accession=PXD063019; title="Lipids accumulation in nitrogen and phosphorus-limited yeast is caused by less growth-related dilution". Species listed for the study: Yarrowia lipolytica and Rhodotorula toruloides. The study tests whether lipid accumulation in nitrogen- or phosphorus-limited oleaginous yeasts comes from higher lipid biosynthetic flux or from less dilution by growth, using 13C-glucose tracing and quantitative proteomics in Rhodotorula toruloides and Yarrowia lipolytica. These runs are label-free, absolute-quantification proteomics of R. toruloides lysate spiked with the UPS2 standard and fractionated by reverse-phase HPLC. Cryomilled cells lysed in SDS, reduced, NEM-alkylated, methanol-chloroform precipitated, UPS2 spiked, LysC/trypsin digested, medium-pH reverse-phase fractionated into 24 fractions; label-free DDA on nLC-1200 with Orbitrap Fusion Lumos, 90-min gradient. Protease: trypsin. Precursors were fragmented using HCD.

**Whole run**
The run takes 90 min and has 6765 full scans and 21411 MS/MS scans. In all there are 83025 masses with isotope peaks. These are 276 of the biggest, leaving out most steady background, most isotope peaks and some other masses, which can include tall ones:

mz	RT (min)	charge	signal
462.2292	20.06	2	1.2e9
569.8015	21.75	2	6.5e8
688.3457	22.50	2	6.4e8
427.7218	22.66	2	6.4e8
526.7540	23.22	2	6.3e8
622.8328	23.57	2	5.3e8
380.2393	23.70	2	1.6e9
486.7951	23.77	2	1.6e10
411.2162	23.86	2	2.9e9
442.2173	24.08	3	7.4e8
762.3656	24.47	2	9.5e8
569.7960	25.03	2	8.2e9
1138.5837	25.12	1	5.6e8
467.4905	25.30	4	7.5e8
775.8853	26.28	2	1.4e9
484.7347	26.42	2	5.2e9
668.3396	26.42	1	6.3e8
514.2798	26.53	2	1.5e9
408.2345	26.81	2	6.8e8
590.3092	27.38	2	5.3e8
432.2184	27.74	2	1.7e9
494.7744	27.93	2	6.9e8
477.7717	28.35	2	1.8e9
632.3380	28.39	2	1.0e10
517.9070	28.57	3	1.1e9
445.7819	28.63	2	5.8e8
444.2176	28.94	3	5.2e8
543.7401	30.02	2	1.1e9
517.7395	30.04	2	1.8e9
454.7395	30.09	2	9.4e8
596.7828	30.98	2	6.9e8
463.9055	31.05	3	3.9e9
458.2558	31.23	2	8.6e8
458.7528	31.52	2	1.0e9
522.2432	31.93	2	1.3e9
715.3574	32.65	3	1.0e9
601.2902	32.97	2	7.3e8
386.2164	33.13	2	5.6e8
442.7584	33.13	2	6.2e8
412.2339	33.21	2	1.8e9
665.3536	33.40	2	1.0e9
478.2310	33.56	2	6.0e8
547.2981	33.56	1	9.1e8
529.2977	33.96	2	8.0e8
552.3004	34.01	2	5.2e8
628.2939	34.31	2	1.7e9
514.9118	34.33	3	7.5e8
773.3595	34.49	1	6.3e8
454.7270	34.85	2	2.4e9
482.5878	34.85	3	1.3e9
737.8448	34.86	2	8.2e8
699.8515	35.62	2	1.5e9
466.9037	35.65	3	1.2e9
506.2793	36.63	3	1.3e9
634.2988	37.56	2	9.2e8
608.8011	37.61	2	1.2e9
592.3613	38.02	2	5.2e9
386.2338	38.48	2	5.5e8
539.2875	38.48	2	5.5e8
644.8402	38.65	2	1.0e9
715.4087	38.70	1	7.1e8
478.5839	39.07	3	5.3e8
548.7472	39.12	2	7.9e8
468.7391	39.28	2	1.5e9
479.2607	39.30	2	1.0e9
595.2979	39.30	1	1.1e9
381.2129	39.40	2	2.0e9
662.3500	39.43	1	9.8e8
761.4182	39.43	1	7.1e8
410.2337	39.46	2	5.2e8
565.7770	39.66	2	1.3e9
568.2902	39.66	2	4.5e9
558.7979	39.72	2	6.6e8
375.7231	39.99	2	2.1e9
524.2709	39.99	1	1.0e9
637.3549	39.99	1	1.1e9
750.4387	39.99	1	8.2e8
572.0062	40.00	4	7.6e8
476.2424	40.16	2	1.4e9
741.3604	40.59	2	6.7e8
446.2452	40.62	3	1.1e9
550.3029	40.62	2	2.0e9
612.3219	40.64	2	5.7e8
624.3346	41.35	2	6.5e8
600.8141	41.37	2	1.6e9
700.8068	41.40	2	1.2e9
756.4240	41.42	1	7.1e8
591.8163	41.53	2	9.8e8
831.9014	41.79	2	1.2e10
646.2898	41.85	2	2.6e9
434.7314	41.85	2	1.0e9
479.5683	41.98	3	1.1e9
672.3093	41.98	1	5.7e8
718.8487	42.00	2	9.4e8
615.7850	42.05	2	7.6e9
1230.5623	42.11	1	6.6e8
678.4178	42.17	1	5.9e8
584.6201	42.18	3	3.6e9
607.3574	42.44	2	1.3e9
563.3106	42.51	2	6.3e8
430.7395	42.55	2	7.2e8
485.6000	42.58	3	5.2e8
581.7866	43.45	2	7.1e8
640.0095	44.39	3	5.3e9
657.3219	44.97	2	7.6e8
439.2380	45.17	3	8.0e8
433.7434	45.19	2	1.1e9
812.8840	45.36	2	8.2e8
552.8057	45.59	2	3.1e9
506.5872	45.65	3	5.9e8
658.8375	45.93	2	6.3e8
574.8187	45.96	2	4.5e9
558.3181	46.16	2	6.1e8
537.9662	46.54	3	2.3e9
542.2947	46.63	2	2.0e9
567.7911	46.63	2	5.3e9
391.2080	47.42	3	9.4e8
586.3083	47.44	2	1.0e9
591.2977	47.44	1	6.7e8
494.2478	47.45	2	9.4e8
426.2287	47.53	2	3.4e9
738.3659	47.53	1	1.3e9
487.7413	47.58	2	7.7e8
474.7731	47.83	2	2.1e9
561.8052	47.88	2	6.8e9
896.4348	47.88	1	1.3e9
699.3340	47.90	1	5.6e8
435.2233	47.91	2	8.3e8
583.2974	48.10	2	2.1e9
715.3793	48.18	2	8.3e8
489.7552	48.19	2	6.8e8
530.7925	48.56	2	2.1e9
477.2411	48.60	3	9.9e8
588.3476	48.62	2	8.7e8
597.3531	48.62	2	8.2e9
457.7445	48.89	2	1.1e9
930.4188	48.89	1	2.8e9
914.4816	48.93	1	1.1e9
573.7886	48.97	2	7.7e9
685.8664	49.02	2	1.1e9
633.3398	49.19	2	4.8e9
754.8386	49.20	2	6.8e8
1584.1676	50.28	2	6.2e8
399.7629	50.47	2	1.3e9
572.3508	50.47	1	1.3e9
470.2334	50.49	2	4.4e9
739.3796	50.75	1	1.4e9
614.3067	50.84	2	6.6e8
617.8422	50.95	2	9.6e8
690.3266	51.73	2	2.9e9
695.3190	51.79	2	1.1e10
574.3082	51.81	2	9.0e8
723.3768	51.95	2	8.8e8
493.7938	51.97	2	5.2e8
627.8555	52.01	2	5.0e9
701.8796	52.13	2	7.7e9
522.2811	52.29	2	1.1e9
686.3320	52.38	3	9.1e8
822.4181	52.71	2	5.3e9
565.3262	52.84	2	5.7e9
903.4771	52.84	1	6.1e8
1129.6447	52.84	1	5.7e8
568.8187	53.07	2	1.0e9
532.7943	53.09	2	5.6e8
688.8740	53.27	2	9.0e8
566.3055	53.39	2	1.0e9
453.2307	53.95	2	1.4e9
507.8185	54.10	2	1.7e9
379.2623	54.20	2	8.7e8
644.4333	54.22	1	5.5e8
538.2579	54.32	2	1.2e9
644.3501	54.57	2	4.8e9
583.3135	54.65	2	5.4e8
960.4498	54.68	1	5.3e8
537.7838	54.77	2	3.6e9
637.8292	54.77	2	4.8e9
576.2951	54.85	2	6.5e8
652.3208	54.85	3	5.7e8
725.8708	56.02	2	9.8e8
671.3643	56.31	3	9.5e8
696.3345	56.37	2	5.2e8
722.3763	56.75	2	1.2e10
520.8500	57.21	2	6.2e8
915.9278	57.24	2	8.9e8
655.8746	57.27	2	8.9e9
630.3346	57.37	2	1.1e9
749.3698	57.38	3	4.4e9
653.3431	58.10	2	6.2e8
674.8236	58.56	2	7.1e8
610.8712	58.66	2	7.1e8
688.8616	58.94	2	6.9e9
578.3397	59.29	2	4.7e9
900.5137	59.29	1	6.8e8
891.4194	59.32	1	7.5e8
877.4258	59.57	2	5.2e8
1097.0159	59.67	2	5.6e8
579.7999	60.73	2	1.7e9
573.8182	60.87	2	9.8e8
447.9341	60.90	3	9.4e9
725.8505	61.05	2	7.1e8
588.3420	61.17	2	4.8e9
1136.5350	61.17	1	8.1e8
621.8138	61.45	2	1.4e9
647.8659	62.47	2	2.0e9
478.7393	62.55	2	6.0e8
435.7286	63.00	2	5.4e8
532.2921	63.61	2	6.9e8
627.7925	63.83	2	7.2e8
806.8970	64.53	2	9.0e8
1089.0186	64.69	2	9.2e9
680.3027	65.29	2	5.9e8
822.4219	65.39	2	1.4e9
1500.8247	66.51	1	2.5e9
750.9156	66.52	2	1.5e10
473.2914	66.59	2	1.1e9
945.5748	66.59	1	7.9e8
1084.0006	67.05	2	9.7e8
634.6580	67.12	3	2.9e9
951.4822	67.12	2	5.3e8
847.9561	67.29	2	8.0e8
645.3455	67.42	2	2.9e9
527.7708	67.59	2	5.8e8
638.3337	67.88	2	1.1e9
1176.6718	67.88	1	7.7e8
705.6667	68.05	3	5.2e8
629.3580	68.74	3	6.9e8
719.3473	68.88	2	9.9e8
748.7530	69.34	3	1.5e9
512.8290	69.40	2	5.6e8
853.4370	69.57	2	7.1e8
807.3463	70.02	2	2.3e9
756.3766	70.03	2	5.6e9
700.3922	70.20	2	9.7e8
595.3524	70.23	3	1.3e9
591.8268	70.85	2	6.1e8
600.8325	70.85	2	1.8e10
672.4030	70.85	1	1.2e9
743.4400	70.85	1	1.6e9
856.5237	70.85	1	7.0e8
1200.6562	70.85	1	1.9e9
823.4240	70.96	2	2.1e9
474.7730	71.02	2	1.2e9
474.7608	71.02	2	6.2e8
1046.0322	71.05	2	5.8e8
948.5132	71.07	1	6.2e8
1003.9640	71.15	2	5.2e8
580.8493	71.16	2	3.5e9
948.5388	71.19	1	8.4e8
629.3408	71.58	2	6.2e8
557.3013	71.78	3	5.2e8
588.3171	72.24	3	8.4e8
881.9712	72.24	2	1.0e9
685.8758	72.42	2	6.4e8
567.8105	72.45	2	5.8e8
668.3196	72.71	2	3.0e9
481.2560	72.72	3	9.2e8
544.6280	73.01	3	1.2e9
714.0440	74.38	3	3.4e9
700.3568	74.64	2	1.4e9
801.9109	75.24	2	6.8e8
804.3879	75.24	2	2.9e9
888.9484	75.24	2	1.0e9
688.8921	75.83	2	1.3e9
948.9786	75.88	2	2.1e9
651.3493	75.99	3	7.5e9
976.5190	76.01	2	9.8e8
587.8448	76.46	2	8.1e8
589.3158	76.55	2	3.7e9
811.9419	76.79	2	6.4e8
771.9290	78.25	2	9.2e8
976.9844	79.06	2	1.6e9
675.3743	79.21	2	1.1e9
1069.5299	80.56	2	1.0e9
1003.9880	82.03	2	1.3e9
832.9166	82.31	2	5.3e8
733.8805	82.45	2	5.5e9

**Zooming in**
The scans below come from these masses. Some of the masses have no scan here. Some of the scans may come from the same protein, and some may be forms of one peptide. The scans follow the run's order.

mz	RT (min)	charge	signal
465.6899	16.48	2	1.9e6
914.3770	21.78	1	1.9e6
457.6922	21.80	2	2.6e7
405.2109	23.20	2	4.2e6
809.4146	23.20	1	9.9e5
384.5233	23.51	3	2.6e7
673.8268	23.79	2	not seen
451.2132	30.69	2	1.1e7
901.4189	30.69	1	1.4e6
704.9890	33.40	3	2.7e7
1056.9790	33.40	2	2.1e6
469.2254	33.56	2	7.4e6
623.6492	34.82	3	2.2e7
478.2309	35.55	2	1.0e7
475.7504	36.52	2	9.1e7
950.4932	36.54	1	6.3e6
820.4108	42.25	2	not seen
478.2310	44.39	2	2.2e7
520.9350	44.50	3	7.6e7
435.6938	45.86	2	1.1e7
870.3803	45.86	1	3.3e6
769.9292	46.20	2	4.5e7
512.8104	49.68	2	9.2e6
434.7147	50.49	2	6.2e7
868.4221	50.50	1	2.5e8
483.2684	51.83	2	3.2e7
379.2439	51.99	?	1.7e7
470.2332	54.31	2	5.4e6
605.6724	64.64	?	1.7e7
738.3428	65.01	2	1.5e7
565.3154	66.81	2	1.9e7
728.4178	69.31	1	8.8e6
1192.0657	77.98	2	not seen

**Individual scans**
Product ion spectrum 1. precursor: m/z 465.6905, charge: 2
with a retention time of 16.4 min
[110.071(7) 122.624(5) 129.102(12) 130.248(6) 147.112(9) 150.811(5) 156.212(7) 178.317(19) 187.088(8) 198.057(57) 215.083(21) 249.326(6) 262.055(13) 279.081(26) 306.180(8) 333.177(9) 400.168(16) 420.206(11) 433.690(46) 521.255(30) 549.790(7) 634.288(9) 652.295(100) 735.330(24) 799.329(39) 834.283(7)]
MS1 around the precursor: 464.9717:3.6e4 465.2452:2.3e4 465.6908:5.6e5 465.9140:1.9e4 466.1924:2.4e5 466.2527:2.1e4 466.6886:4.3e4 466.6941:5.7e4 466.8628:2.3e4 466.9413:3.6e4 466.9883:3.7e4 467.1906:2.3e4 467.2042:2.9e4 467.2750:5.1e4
Proposed peptides:
  MM(ox)MTSGEK	firm
Assignments:
- 147.112: y1 +K
- 333.177: y3 +GE
- 420.206: y4 +S
- 521.255: y5 +T
- 652.295: y6 +M
- 799.329: y7 +M(ox)
- 400.168: y7(2+)
- 279.081: b2 +MM(ox)
- 129.102: y1-H2O
- 634.288: y6-H2O
- 735.330: y7-CH4SO
- 215.083: b2-CH4SO
- 433.690: prec-CH4SO(2+)

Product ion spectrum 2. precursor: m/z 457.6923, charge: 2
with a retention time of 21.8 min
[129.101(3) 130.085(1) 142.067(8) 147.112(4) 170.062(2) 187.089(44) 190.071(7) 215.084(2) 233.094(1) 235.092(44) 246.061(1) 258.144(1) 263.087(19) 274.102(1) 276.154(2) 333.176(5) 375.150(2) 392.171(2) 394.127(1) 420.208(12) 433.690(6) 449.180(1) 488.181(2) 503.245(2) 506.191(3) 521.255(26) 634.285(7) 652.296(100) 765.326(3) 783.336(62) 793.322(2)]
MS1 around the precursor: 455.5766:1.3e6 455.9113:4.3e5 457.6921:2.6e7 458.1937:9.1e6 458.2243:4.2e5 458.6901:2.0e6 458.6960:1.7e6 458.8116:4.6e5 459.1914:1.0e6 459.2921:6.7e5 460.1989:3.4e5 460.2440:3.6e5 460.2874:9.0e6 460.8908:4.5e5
Compared with scan 1, this peptide measures about 16.00 Da lighter. Recurring here: that scan's y1, y3, y4, y5 and y6. Moved by the same mass, divided by the ion's charge: that scan's b2 to 263.087, y7 to 783.336, y7(2+) to 392.171.
Proposed peptides:
  MMMTSGEK	firm
Assignments:
- 147.112: y1 +K
- 276.154: y2 +E
- 333.176: y3 +G
- 420.208: y4 +S
- 521.255: y5 +T
- 652.296: y6 +M
- 783.336: y7 +M
- 392.171: y7(2+)
- 263.087: b2 +MM
- 394.127: b3 +M
- 129.101: y1-H2O
- 130.085: y1-NH3
- 258.144: y2-H2O
- 503.245: y5-H2O
- 634.285: y6-H2O
- 765.326: y7-H2O
- 235.092: a2
- 449.180: prec-NH3(2+)
- 215.084: internal MT-H2O
- 233.094: internal MT
- 274.102: internal SGE
- 375.150: internal TSGE

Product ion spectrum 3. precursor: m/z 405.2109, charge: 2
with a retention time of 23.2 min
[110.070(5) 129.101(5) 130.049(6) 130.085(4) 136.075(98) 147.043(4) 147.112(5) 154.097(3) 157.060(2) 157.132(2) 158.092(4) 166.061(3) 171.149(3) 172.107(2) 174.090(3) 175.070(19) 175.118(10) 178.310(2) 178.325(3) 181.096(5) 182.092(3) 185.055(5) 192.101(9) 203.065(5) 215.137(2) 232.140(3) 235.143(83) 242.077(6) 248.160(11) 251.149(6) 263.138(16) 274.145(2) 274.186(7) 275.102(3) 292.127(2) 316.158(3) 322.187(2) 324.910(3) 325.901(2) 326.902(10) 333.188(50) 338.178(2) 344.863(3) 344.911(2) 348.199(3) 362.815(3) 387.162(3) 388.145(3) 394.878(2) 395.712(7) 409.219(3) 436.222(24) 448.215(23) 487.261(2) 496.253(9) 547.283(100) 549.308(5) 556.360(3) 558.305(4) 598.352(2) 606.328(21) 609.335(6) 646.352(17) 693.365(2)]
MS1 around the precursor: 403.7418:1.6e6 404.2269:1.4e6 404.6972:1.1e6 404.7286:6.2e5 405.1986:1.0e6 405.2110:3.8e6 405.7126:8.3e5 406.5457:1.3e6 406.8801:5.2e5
Proposed peptides:
  YVVDTGR	good
Assignments:
- 175.118: y1 +R
- 232.140: y2 +G
- 333.188: y3 +T
- 448.215: y4 +D
- 547.283: y5 +V
- 274.145: y5(2+)
- 646.352: y6 +V
- 263.138: b2 +YV
- 158.092: y1-NH3
- 316.158: y3-NH3
- 235.143: a2
- 136.075: Imm-Y

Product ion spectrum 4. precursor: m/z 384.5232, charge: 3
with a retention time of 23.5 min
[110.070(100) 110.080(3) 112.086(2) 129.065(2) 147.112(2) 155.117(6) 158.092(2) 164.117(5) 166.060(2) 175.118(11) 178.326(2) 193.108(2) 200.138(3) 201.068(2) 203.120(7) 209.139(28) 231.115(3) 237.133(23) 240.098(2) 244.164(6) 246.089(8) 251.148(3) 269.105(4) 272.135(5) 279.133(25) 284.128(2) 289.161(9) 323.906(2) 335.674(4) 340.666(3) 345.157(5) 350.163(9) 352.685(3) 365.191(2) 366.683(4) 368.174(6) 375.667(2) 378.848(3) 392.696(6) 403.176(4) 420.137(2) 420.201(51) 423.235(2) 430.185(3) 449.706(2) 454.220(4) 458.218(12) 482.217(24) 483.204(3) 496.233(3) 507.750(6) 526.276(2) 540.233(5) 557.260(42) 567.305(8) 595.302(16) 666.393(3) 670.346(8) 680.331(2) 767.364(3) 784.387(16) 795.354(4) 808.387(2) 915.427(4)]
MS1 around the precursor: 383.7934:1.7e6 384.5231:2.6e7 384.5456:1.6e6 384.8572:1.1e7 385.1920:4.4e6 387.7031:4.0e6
Proposed peptides:
  HVMNLHMNR	tentative
  HVMNIHMNR	tentative
Assignments, assuming the first:
- 175.118: y1 +R
- 289.161: y2 +N
- 420.201: y3 +M
- 557.260: y4 +H
- 279.133: y4(2+)
- 670.346: y5 +L
- 335.674: y5(2+)
- 784.387: y6 +N
- 392.696: y6(2+)
- 915.427: y7 +M
- 458.218: y7(2+)
- 507.750: y8(2+) +V
- 237.133: b2 +HV
- 368.174: b3 +M
- 482.217: b4 +N
- 595.302: b5 +L
- 366.683: b6(2+) +H
- 158.092: y1-NH3
- 272.135: y2-NH3
- 403.176: y3-NH3
- 540.233: y4-NH3
- 767.364: y6-NH3
- 449.706: y7-NH3(2+)
- 350.163: b3-H2O
- 209.139: a2
- 454.220: a4
- 567.305: a5
- 378.848: prec-NH3(3+)
- 203.120: internal VM-CO
- 231.115: internal VM
- 246.089: internal MN
- 251.148: internal LH
- 269.105: internal HM
- 345.157: internal VMN
- 365.191: internal NLH
- 496.233: internal MNLH
- 110.070: Imm-H
- 112.086: Imm-R-NH3

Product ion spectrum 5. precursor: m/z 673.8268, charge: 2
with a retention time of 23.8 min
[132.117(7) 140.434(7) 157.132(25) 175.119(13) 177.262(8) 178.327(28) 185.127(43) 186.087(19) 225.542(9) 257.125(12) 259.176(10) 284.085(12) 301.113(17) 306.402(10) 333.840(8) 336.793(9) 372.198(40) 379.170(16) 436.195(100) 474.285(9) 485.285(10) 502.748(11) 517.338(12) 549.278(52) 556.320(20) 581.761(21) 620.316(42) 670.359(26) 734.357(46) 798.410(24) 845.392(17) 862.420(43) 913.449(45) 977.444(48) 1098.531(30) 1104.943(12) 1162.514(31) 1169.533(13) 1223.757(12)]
Proposed peptides:
  LAGQDQNAIGGM(ox)R	firm
Assignments:
- 175.119: y1 +R
- 379.170: y3 +GM(ox)
- 436.195: y4 +G
- 549.278: y5 +I
- 620.316: y6 +A
- 734.357: y7 +N
- 862.420: y8 +Q
- 977.444: y9 +D
- 1162.514: y11 +GQ
- 581.761: y11(2+)
- 185.127: b2 +LA
- 372.198: y4-CH4SO
- 556.320: y6-CH4SO
- 670.359: y7-CH4SO
- 845.392: y8-NH3
- 913.449: y9-CH4SO
- 157.132: a2
- 186.087: internal GQ
- 257.125: internal AGQ
- 301.113: internal GQD

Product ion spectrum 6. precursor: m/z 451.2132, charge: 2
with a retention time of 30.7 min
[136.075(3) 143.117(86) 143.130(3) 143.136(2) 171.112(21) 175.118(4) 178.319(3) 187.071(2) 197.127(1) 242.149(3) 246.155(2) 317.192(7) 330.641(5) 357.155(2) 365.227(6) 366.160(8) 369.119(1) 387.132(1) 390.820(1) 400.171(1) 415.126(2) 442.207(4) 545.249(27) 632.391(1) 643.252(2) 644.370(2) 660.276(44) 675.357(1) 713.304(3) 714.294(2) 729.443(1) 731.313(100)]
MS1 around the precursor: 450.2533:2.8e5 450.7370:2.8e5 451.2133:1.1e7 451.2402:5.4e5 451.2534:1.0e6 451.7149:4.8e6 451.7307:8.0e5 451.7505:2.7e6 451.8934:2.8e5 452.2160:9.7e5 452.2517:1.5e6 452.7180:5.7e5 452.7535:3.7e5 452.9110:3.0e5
Proposed peptides:
  GIADC(nem)AAR	firm
Assignments:
- 175.118: y1 +R
- 246.155: y2 +A
- 317.192: y3 +A
- 545.249: y4 +C(nem)
- 660.276: y5 +D
- 330.641: y5(2+)
- 731.313: y6 +A
- 366.160: y6(2+)
- 171.112: b2 +GI
- 242.149: b3 +A
- 643.252: y5-NH3
- 713.304: y6-H2O
- 357.155: y6-H2O(2+)
- 143.117: a2
- 442.207: prec-H2O(2+)
- 187.071: internal AD
- 415.126: internal ADC(nem)

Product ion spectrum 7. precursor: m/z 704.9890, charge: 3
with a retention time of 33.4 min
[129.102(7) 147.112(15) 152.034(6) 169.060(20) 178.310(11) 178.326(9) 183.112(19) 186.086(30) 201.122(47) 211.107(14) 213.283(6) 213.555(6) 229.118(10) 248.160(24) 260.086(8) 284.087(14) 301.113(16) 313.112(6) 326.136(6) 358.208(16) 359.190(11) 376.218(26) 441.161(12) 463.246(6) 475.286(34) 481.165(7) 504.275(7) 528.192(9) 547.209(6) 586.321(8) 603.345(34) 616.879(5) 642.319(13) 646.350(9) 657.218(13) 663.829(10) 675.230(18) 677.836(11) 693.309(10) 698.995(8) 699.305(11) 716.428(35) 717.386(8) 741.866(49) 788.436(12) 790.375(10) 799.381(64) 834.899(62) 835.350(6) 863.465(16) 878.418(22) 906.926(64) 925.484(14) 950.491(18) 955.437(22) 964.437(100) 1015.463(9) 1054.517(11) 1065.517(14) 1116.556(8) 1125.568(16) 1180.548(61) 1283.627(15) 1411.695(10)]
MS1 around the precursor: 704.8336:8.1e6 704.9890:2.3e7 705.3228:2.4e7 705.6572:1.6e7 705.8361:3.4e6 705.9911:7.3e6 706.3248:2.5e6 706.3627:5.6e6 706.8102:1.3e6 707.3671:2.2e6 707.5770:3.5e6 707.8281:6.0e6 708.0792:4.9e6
Proposed peptides:
  GQDGSADAGASAAEHAAAASGAAAK	firm
Assignments:
- 147.112: y1 +K
- 504.275: y6
- 646.350: y8 +AA
- 717.386: y9 +A
- 925.484: y11 +HA
- 463.246: y11(2+)
- 1054.517: y12 +E
- 1125.568: y13 +A
- 1283.627: y15 +SA
- 642.319: y15(2+)
- 677.836: y16(2+) +A
- 1411.695: y17 +G
- 741.866: y18(2+) +A
- 799.381: y19(2+) +D
- 834.899: y20(2+) +A
- 878.418: y21(2+) +S
- 906.926: y22(2+) +G
- 964.437: y23(2+) +D
- 186.086: b2 +GQ
- 301.113: b3 +D
- 129.102: y1-H2O
- 201.122: y2-NH3
- 790.375: y19-H2O(2+)
- 955.437: y23-H2O(2+)
- 169.060: b2-NH3
- 284.087: b3-NH3
- 699.305: prec-NH3(3+)
- 260.086: internal DGS
Likely also present: EVDDSM(ox)LQVQTK, charge 2, m/z 704.83; its peaks: b2 229.118, y2 248.160, y3 376.218, y4 475.286, y5 603.345, y6 716.428, y7 863.465, y8 950.491, y9 1065.517, y10 1180.548

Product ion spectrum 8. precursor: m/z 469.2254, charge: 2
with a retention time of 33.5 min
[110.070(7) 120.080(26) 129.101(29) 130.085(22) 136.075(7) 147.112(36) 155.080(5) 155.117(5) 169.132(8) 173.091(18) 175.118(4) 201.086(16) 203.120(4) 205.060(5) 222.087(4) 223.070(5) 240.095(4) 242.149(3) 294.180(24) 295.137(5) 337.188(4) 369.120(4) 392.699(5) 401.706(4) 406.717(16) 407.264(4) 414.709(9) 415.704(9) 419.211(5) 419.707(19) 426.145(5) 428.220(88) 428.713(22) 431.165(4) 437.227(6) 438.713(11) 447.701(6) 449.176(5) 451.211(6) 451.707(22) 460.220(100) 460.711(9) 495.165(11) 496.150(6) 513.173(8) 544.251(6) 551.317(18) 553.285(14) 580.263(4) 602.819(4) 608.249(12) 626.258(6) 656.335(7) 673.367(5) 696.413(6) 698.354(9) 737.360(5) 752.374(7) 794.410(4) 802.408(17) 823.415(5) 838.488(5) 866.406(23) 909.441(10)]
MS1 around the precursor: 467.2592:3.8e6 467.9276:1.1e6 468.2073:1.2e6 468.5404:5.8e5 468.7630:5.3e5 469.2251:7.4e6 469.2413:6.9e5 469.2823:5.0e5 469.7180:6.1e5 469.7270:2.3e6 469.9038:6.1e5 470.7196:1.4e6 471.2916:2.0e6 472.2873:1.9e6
Proposed peptides: unidentified

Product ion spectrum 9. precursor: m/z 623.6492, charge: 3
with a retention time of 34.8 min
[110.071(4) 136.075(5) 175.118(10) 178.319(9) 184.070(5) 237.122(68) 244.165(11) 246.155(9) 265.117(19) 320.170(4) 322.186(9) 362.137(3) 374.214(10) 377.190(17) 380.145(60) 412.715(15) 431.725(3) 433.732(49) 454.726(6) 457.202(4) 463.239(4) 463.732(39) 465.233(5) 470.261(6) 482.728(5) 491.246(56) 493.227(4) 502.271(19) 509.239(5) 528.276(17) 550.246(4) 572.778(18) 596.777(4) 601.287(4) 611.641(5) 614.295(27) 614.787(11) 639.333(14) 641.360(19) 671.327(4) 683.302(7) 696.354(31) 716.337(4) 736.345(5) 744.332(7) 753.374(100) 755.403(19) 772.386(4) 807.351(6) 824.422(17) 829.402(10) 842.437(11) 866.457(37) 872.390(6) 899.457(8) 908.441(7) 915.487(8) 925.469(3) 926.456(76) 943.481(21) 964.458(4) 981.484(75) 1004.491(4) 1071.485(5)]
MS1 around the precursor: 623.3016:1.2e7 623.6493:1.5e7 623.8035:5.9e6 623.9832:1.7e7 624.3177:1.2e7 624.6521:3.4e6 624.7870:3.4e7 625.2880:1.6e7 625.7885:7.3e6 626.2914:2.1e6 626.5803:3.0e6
Proposed peptides:
  REELLNSTPGTSNPEPK	firm
Assignments:
- 244.165: y2 +PK
- 470.261: y4 +PE
- 772.386: y7 +TSN
- 829.402: y8 +G
- 926.456: y9 +P
- 463.732: y9(2+)
- 614.787: y12(2+) +NST
- 528.276: b4
- 641.360: b5 +L
- 755.403: b6 +N
- 842.437: b7 +S
- 943.481: b8 +T
- 908.441: y9-H2O
- 454.726: y9-H2O(2+)
- 824.422: b7-H2O
- 412.715: b7-H2O(2+)
- 925.469: b8-H2O
- 463.239: b8-H2O(2+)
- 915.487: a8
- 457.202: internal PGTSN

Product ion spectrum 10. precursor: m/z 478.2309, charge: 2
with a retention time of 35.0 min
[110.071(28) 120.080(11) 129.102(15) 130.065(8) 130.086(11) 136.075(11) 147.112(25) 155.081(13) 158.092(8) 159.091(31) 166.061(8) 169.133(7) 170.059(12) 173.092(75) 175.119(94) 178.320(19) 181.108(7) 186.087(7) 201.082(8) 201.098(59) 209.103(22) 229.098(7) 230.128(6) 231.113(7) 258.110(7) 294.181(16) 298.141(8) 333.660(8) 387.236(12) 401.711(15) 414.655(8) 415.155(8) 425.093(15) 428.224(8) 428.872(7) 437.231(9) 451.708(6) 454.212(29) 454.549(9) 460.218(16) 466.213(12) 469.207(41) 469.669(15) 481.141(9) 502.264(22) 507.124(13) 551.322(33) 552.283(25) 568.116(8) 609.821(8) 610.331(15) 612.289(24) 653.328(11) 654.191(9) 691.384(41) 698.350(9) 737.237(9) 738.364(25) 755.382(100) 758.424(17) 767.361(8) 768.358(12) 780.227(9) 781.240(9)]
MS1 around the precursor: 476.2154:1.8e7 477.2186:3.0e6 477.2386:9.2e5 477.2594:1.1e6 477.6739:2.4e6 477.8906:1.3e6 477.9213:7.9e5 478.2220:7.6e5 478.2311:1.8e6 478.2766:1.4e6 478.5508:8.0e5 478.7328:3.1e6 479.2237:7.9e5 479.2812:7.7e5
Proposed peptides:
  AEGM(ox)GSLFK	firm
Assignments:
- 147.112: y1 +K
- 294.181: y2 +F
- 551.322: y5 +GSL
- 698.350: y6 +M(ox)
- 755.382: y7 +G
- 258.110: b3 +AEG
- 129.102: y1-H2O
- 130.086: y1-NH3
- 691.384: y7-CH4SO
- 738.364: y7-NH3
- 173.092: a2
- 120.080: Imm-F

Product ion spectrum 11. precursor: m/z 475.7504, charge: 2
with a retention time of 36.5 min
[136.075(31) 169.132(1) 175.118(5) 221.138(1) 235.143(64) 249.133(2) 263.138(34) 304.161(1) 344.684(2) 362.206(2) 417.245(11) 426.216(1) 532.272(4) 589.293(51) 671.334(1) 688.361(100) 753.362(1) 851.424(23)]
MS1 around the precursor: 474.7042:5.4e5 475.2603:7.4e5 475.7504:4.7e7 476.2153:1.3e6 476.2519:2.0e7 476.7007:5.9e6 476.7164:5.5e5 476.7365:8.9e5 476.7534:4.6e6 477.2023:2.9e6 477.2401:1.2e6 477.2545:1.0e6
Proposed peptides:
  VYVGDIER	firm
Assignments:
- 175.118: y1 +R
- 304.161: y2 +E
- 417.245: y3 +I
- 532.272: y4 +D
- 589.293: y5 +G
- 688.361: y6 +V
- 344.684: y6(2+)
- 851.424: y7 +Y
- 426.216: y7(2+)
- 263.138: b2 +VY
- 362.206: b3 +V
- 671.334: y6-NH3
- 235.143: a2
- 136.075: Imm-Y

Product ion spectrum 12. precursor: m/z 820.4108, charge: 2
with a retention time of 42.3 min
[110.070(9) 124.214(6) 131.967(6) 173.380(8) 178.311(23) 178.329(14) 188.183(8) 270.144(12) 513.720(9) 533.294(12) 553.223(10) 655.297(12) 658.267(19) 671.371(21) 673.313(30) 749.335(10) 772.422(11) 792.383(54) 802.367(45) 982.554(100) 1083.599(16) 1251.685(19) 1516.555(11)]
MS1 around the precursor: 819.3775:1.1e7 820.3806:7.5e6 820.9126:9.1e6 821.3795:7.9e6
Proposed peptides:
  DADSPATPITPTPASAK	good
Assignments:
- 671.371: y7
- 772.422: y8 +T
- 982.554: y10 +PI
- 1083.599: y11 +T
- 1251.685: y13 +PA
- 658.267: b7
- 533.294: y11-H2O(2+)
- 270.144: internal PAT

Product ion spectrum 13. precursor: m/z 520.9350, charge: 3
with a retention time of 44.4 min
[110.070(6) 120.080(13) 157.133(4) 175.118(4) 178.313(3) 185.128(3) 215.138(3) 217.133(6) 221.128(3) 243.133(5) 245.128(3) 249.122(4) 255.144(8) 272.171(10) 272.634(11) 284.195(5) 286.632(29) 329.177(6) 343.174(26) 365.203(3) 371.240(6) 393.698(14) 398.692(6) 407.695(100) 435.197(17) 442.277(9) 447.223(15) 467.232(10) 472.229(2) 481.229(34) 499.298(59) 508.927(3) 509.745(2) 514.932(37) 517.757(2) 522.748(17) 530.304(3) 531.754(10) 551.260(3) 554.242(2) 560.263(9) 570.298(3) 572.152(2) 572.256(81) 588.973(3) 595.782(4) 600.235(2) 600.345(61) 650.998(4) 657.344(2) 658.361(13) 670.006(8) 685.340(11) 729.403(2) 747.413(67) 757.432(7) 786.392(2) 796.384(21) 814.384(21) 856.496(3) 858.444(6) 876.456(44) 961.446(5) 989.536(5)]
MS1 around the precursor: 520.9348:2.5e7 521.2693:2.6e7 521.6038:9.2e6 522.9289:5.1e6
Proposed peptides:
  RYDHLEFTGAVPR	firm
Assignments:
- 175.118: y1 +R
- 272.171: y2 +P
- 371.240: y3 +V
- 442.277: y4 +A
- 499.298: y5 +G
- 600.345: y6 +T
- 747.413: y7 +F
- 876.456: y8 +E
- 989.536: y9 +L
- 435.197: b3 +RYD
- 572.256: b4 +H
- 286.632: b4(2+)
- 685.340: b5 +L
- 343.174: b5(2+)
- 814.384: b6 +E
- 407.695: b6(2+)
- 961.446: b7 +F
- 481.229: b7(2+)
- 531.754: b8(2+) +T
- 560.263: b9(2+) +G
- 595.782: b10(2+) +A
- 255.144: y2-NH3
- 729.403: y7-H2O
- 365.203: y7-H2O(2+)
- 858.444: y8-H2O
- 554.242: b4-H2O
- 398.692: b6-H2O(2+)
- 472.229: b7-H2O(2+)
- 522.748: b8-H2O(2+)
- 551.260: b9-H2O(2+)
- 657.344: a5
- 786.392: a6
- 514.932: prec-H2O(3+)
- 215.138: internal LE-CO
- 221.128: internal FT-CO
- 243.133: internal LE
- 249.122: internal FT
- 110.070: Imm-H
- 120.080: Imm-F

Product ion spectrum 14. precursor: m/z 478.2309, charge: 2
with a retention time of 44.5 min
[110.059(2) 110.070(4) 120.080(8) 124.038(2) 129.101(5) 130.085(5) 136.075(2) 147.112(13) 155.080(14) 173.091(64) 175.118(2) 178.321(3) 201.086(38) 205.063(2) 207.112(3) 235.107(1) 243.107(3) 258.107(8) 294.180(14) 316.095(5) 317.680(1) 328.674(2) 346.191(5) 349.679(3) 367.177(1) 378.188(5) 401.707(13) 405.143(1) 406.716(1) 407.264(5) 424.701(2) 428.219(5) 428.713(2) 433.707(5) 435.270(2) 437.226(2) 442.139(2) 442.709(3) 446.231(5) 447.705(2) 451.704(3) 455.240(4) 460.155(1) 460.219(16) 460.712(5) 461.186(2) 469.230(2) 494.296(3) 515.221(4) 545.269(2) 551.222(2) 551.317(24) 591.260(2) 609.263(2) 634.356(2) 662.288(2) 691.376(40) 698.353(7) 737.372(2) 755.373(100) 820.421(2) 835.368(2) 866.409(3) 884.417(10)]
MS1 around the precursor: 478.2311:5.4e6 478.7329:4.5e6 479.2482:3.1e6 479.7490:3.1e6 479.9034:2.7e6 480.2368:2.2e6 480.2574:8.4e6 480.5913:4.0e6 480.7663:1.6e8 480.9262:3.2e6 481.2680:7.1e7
The same precursor as scan 10, but 10 min later. The peaks in common include that scan's b3, y1, y2, y5, y6 and y7.
Proposed peptides:
  AEGM(ox)GSLFK	firm
Assignments:
- 147.112: y1 +K
- 294.180: y2 +F
- 407.264: y3 +L
- 494.296: y4 +S
- 551.317: y5 +G
- 698.353: y6 +M(ox)
- 349.679: y6(2+)
- 755.373: y7 +G
- 378.188: y7(2+)
- 884.417: y8 +E
- 442.709: y8(2+)
- 201.086: b2 +AE
- 258.107: b3 +G
- 405.143: b4 +M(ox)
- 662.288: b7 +GSL
- 129.101: y1-H2O
- 130.085: y1-NH3
- 634.356: y6-CH4SO
- 317.680: y6-CH4SO(2+)
- 691.376: y7-CH4SO
- 737.372: y7-H2O
- 346.191: y7-CH4SO(2+)
- 820.421: y8-CH4SO
- 866.409: y8-H2O
- 433.707: y8-H2O(2+)
- 173.091: a2
- 446.231: prec-CH4SO(2+)
- 469.230: prec-H2O(2+)
- 205.063: internal GM(ox)
- 120.080: Imm-F

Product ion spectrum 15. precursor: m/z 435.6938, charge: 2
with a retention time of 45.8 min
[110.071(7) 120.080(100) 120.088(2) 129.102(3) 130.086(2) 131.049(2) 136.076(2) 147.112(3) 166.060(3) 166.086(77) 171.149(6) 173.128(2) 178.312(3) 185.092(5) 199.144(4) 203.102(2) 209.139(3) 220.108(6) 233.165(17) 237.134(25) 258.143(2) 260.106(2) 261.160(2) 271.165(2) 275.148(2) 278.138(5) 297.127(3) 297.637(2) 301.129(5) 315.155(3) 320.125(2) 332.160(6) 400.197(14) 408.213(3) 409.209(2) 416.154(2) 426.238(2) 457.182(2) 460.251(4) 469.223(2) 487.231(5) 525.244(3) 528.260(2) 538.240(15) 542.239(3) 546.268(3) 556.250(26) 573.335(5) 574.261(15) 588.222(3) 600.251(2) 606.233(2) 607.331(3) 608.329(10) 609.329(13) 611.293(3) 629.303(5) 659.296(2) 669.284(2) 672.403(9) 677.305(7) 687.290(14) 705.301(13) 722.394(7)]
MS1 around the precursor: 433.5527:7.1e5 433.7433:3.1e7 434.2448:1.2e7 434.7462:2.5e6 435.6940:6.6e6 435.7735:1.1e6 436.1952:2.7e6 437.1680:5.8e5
Proposed peptides:
  VHYSSMF	good
Assignments:
- 166.086: y1 +F
- 297.127: y2 +M
- 237.134: b2 +VH
- 400.197: b3 +Y
- 487.231: b4 +S
- 574.261: b5 +S
- 705.301: b6 +M
- 469.223: b4-H2O
- 556.250: b5-H2O
- 687.290: b6-H2O
- 209.139: a2
- 546.268: a5
- 677.305: a6
- 301.129: internal HY
- 110.071: Imm-H
- 120.080: Imm-F
- 136.076: Imm-Y

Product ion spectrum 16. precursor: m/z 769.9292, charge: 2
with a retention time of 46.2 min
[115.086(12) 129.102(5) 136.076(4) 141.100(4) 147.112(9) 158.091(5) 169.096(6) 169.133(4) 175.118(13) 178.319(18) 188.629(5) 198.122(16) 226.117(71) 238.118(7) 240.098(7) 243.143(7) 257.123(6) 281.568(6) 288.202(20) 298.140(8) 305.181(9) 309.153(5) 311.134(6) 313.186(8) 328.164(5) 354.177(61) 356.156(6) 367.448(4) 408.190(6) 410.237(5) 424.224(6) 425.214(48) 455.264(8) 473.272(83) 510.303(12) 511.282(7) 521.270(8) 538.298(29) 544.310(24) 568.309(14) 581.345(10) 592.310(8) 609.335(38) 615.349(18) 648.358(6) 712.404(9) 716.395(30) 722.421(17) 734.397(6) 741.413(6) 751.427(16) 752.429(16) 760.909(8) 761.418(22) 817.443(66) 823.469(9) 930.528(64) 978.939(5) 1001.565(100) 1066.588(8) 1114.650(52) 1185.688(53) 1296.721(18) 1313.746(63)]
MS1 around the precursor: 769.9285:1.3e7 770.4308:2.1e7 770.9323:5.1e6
Proposed peptides:
  PQQALALTTAAPASAK	firm
Assignments:
- 147.112: y1 +K
- 305.181: y3 +SA
- 473.272: y5 +PA
- 544.310: y6 +A
- 615.349: y7 +A
- 716.395: y8 +T
- 817.443: y9 +T
- 930.528: y10 +L
- 1001.565: y11 +A
- 1114.650: y12 +L
- 1185.688: y13 +A
- 1313.746: y14 +Q
- 226.117: b2 +PQ
- 354.177: b3 +Q
- 425.214: b4 +A
- 538.298: b5 +L
- 609.335: b6 +A
- 722.421: b7 +L
- 823.469: b8 +T
- 1066.588: b11 +TAA
- 129.102: y1-H2O
- 455.264: y5-H2O
- 1296.721: y14-NH3
- 712.404: y15-H2O(2+)
- 408.190: b4-NH3
- 521.270: b5-NH3
- 592.310: b6-NH3
- 198.122: a2
- 510.303: a5
- 581.345: a6
- 761.418: prec-NH3(2+)
- 169.096: internal AP
- 257.123: internal QQ
- 313.186: internal QAL
- 328.164: internal QQA

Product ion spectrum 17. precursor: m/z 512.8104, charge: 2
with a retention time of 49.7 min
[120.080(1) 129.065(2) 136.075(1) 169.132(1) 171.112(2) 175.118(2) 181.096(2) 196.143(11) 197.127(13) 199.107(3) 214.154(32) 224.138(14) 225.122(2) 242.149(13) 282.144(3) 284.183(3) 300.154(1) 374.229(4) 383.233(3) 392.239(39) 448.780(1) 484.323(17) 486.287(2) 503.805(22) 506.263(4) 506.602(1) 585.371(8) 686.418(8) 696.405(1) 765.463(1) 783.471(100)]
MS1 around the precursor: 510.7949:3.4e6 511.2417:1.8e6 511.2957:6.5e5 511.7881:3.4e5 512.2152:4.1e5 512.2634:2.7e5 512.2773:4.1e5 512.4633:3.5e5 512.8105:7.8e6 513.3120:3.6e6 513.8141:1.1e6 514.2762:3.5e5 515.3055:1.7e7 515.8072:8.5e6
Proposed peptides:
  QLPTTPVLR	firm
Assignments:
- 175.118: y1 +R
- 484.323: y4 +PVL
- 585.371: y5 +T
- 686.418: y6 +T
- 783.471: y7 +P
- 392.239: y7(2+)
- 448.780: y8(2+) +L
- 242.149: b2 +QL
- 284.183: y5-H2O(2+)
- 765.463: y7-H2O
- 383.233: y7-H2O(2+)
- 224.138: b2-H2O
- 225.122: b2-NH3
- 214.154: a2
- 503.805: prec-H2O(2+)
- 169.132: internal PV-CO
- 171.112: internal PT-CO
- 181.096: internal PT-H2O
- 197.127: internal PV
- 199.107: internal PT
- 282.144: internal PTT-H2O
- 300.154: internal PTT

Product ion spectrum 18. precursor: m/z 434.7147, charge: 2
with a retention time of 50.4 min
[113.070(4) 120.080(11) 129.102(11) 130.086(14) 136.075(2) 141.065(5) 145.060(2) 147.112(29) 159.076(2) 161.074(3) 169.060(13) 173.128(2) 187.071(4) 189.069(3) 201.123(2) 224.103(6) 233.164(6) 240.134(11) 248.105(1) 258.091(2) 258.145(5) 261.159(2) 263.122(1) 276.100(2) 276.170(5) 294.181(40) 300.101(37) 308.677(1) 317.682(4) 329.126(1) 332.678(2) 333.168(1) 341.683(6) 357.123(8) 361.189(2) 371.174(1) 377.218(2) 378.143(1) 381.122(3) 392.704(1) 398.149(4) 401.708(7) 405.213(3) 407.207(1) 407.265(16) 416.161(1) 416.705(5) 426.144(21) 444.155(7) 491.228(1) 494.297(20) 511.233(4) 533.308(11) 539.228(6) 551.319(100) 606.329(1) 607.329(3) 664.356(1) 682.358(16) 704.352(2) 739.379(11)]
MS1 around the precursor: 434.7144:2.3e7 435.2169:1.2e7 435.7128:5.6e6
Compared with scan 10, this peptide measures about 87.03 Da lighter. Shared peaks include scan 10's y1, y2 and y5.
Proposed peptides:
  EGMGSLFK	firm
Assignments:
- 147.112: y1 +K
- 294.181: y2 +F
- 407.265: y3 +L
- 494.297: y4 +S
- 551.319: y5 +G
- 682.358: y6 +M
- 341.683: y6(2+)
- 739.379: y7 +G
- 187.071: b2 +EG
- 129.102: y1-H2O
- 130.086: y1-NH3
- 276.170: y2-H2O
- 533.308: y5-H2O
- 332.678: y6-H2O(2+)
- 333.168: y6-NH3(2+)
- 361.189: y7-H2O(2+)
- 169.060: b2-H2O
- 300.101: b3-H2O
- 357.123: b4-H2O
- 444.155: b5-H2O
- 159.076: a2
- 145.060: internal GS
- 161.074: internal GM-CO
- 173.128: internal SL-CO
- 189.069: internal GM
- 201.123: internal SL
- 233.164: internal LF-CO
- 240.134: internal GSL-H2O
- 258.091: internal MGS-H2O
- 258.145: internal GSL
- 261.159: internal LF
- 276.100: internal MGS
- 405.213: internal GSLF
- 120.080: Imm-F

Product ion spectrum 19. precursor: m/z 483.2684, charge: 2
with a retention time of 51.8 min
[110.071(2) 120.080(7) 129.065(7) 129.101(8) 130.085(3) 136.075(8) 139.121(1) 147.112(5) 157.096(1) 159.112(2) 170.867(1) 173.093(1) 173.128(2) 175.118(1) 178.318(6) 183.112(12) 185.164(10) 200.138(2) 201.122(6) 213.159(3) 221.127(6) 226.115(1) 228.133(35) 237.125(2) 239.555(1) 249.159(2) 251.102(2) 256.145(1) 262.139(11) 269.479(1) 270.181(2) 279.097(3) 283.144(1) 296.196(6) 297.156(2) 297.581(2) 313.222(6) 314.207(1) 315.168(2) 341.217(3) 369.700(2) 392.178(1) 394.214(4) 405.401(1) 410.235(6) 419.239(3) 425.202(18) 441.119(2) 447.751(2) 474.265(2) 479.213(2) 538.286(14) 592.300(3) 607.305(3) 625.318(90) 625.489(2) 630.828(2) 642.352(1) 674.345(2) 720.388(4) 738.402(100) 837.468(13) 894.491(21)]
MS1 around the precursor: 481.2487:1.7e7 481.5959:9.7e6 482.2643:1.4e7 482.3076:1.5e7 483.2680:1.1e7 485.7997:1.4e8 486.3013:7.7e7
Proposed peptides:
  AGVLSLYDK	firm
Assignments:
- 147.112: y1 +K
- 262.139: y2 +D
- 425.202: y3 +Y
- 538.286: y4 +L
- 625.318: y5 +S
- 738.402: y6 +L
- 369.700: y6(2+)
- 837.468: y7 +V
- 419.239: y7(2+)
- 894.491: y8 +G
- 447.751: y8(2+)
- 129.065: b2 +AG
- 228.133: b3 +V
- 341.217: b4 +L
- 129.101: y1-H2O
- 130.085: y1-NH3
- 607.305: y5-H2O
- 720.388: y6-H2O
- 410.235: b5-H2O
- 200.138: a3
- 313.222: a4
- 474.265: prec-H2O(2+)
- 157.096: internal GV
- 173.128: internal LS-CO
- 183.112: internal LS-H2O
- 185.164: internal VL-CO
- 201.122: internal LS
- 213.159: internal VL
- 251.102: internal YD-CO
- 270.181: internal GVL
- 279.097: internal YD
- 296.196: internal LSL-H2O
- 314.207: internal LSL
- 392.178: internal LYD
- 479.213: internal SLYD
- 136.075: Imm-Y

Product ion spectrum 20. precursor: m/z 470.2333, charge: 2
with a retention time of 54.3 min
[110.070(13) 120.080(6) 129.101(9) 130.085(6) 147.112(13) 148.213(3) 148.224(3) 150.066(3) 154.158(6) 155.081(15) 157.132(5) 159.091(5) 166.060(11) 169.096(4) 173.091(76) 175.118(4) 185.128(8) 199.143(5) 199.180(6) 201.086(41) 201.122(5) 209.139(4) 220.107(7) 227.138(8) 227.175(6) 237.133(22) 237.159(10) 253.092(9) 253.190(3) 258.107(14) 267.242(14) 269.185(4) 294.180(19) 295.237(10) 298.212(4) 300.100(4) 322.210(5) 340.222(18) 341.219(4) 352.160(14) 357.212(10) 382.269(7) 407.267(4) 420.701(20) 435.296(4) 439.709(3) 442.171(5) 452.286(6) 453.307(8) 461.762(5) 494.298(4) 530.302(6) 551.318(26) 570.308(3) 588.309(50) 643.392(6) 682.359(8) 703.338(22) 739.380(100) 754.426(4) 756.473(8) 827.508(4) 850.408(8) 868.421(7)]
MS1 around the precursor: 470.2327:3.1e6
Against scan 10, this peptide measures about 16.00 Da lighter. The peaks in common include that scan's b3, y1, y2 and y5. Moved by the same mass: that scan's y6 to 682.359, y7 to 739.380.
Proposed peptides:
  AEGMGSLFK	firm
Assignments:
- 147.112: y1 +K
- 294.180: y2 +F
- 407.267: y3 +L
- 494.298: y4 +S
- 551.318: y5 +G
- 682.359: y6 +M
- 739.380: y7 +G
- 868.421: y8 +E
- 201.086: b2 +AE
- 258.107: b3 +G
- 129.101: y1-H2O
- 130.085: y1-NH3
- 850.408: y8-H2O
- 173.091: a2
- 201.122: internal SL
- 120.080: Imm-F

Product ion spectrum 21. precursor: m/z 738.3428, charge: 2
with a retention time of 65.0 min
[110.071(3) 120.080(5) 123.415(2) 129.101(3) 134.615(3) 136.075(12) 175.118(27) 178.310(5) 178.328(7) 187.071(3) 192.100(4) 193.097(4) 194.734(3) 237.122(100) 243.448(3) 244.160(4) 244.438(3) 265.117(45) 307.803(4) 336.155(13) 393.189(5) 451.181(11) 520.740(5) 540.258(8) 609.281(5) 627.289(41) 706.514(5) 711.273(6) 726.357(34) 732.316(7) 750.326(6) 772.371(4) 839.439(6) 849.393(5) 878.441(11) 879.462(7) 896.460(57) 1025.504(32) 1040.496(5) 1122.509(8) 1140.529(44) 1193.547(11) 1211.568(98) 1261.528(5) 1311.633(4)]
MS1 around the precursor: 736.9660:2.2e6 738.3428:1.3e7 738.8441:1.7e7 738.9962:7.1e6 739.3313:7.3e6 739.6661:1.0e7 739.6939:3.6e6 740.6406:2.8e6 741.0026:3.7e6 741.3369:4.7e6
Proposed peptides:
  TYADEGLVSFW(diox)R	good
Assignments:
- 175.118: y1 +R
- 393.189: y2 +W(diox)
- 540.258: y3 +F
- 627.289: y4 +S
- 726.357: y5 +V
- 839.439: y6 +L
- 896.460: y7 +G
- 1025.504: y8 +E
- 1140.529: y9 +D
- 1211.568: y10 +A
- 265.117: b2 +TY
- 336.155: b3 +A
- 451.181: b4 +D
- 750.326: b7 +EGL
- 849.393: b8 +V
- 609.281: y4-H2O
- 878.441: y7-H2O
- 1122.509: y9-H2O
- 1193.547: y10-H2O
- 732.316: b7-H2O
- 237.122: a2
- 187.071: internal AD
- 120.080: Imm-F
- 136.075: Imm-Y

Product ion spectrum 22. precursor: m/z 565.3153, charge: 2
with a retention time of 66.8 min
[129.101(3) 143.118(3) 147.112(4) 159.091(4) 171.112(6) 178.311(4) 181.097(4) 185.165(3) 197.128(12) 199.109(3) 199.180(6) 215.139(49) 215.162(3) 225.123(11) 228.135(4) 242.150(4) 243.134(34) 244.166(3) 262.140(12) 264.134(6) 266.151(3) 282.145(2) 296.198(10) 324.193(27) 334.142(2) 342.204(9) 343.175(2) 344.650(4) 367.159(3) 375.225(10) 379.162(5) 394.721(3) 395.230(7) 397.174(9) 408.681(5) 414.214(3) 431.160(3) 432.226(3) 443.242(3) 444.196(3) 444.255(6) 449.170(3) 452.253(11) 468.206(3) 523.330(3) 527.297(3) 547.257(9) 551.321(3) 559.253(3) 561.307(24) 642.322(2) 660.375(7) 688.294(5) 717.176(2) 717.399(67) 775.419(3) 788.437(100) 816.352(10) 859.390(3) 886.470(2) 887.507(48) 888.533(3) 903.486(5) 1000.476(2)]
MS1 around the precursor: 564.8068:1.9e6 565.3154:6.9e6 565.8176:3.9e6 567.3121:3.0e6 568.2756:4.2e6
Proposed peptides:
  ELVAGVWLDK	firm
Assignments:
- 147.112: y1 +K
- 262.140: y2 +D
- 375.225: y3 +L
- 561.307: y4 +W
- 660.375: y5 +V
- 717.399: y6 +G
- 788.437: y7 +A
- 394.721: y7(2+)
- 887.507: y8 +V
- 444.255: y8(2+)
- 243.134: b2 +EL
- 342.204: b3 +V
- 129.101: y1-H2O
- 225.123: b2-H2O
- 324.193: b3-H2O
- 395.230: b4-H2O
- 452.253: b5-H2O
- 551.321: b6-H2O
- 215.139: a2
- 143.118: internal VA-CO
- 171.112: internal VA
- 228.135: internal VAG
- 414.214: internal AGVW
- 159.091: Imm-W

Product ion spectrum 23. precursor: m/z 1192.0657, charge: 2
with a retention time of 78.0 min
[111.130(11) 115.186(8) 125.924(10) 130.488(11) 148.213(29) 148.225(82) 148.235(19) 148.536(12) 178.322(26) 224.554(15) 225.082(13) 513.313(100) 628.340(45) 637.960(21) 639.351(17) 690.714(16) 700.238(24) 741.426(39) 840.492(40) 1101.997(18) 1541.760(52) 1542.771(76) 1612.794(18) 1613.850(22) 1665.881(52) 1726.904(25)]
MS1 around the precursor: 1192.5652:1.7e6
Proposed peptides:
  TDAEGDEPLDDSNALVIDPLQR	speculative
  TEGEGDEPLDDSNALVIDPLQR	speculative
Assignments, assuming the first:
- 513.313: y4
- 628.340: y5 +D
- 741.426: y6 +I
- 840.492: y7 +V
- 1665.881: y15
- 700.238: b7-H2O

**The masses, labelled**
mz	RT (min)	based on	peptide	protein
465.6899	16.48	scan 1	MM(ox)MTSGEK	ADP/ATP translocase (A0A511KP11)
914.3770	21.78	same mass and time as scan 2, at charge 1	MMMTSGEK	ADP/ATP translocase (A0A511KP11)
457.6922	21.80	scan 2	MMMTSGEK	ADP/ATP translocase (A0A511KP11)
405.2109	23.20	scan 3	YVVDTGR	RNA helicase (A0A0K3CDU6)
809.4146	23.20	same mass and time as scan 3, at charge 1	YVVDTGR	RNA helicase (A0A0K3CDU6)
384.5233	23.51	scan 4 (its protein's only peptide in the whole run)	HVMNLHMNR (I or L uncertain)	DNA replication licensing factor MCM5 (A0A2T0A1G8) (rests on one peptide)
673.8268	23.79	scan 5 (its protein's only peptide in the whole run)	LAGQDQNAIGGM(ox)R	Eukaryotic translation initiation factor 6 (A0A061B3S8) (rests on one peptide)
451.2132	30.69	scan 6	GIADC(nem)AAR	ADP/ATP translocase (A0A511KP11)
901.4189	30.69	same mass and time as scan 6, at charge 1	GIADC(nem)AAR	ADP/ATP translocase (A0A511KP11)
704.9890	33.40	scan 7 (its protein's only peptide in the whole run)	GQDGSADAGASAAEHAAAASGAAAK	1-phosphatidylinositol-4-phosphate 5-kinase (A0A0K3CRE5) (rests on one peptide)
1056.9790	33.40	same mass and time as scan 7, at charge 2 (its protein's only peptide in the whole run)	GQDGSADAGASAAEHAAAASGAAAK	1-phosphatidylinositol-4-phosphate 5-kinase (A0A0K3CRE5) (rests on one peptide)
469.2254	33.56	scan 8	not assigned	-
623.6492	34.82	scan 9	REELLNSTPGTSNPEPK	RNA helicase (A0A0K3CDU6)
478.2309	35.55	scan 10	AEGM(ox)GSLFK	ADP/ATP translocase (A0A511KP11)
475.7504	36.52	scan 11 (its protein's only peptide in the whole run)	VYVGDIER	Ubiquitin-activating enzyme E1-like (A0A0K3CII7) (rests on one peptide)
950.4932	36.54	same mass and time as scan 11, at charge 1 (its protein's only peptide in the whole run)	VYVGDIER	Ubiquitin-activating enzyme E1-like (A0A0K3CII7) (rests on one peptide)
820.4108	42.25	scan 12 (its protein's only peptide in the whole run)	DADSPATPITPTPASAK	BY PROTMAP: gi|342319738|gb|EGU11685.1| RhoA GTPase effector DIA/Diaphanous [Rhodotorula glutinis ATCC 204091] (A0A0K3CD19) (rests on one peptide)
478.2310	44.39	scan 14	AEGM(ox)GSLFK	ADP/ATP translocase (A0A511KP11)
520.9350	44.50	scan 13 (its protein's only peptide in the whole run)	RYDHLEFTGAVPR	Mannosyltransferase (A0A0K3CRE4) (rests on one peptide)
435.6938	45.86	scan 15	VHYSSMF	ADP/ATP translocase (A0A511KP11)
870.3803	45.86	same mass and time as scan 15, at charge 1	VHYSSMF	ADP/ATP translocase (A0A511KP11)
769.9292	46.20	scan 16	PQQALALTTAAPASAK	RNA helicase (A0A0K3CDU6)
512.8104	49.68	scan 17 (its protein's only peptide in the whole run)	QLPTTPVLR	Calcineurin-like phosphoesterase domain-containing protein (A0A0K3CHB6) (rests on one peptide)
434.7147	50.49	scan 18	EGMGSLFK	ADP/ATP translocase (A0A511KP11)
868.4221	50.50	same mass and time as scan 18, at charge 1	EGMGSLFK	ADP/ATP translocase (A0A511KP11)
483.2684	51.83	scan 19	AGVLSLYDK	ADP/ATP translocase (A0A511KP11)
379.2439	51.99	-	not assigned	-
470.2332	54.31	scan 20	AEGMGSLFK	ADP/ATP translocase (A0A511KP11)
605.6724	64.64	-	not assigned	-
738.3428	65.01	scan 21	TYADEGLVSFW(diox)R	ADP/ATP translocase (A0A511KP11)
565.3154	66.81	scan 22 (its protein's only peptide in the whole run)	ELVAGVWLDK	E3 ubiquitin-protein ligase (A0A0K3CEZ9) (rests on one peptide)
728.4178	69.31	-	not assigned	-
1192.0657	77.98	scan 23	TDAEGDEPLDDSNALVIDPLQR (only a guess)	-

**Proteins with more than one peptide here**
- Scans 1, 2, 6, 10, 14, 15, 18, 19, 20 and 21: 7 peptides of ADP/ATP translocase (Rt10032_c19g6129, A0A511KP11). These scans cover residues 57-76, 245-259, 268-276 and 289-297 of its 312 residues.
- Scans 3, 9 and 16: 3 peptides of RNA helicase (FGENESH: predicted gene_5.173, A0A0K3CDU6). These scans cover residues 51-67, 185-200 and 877-883 of its 1341 residues.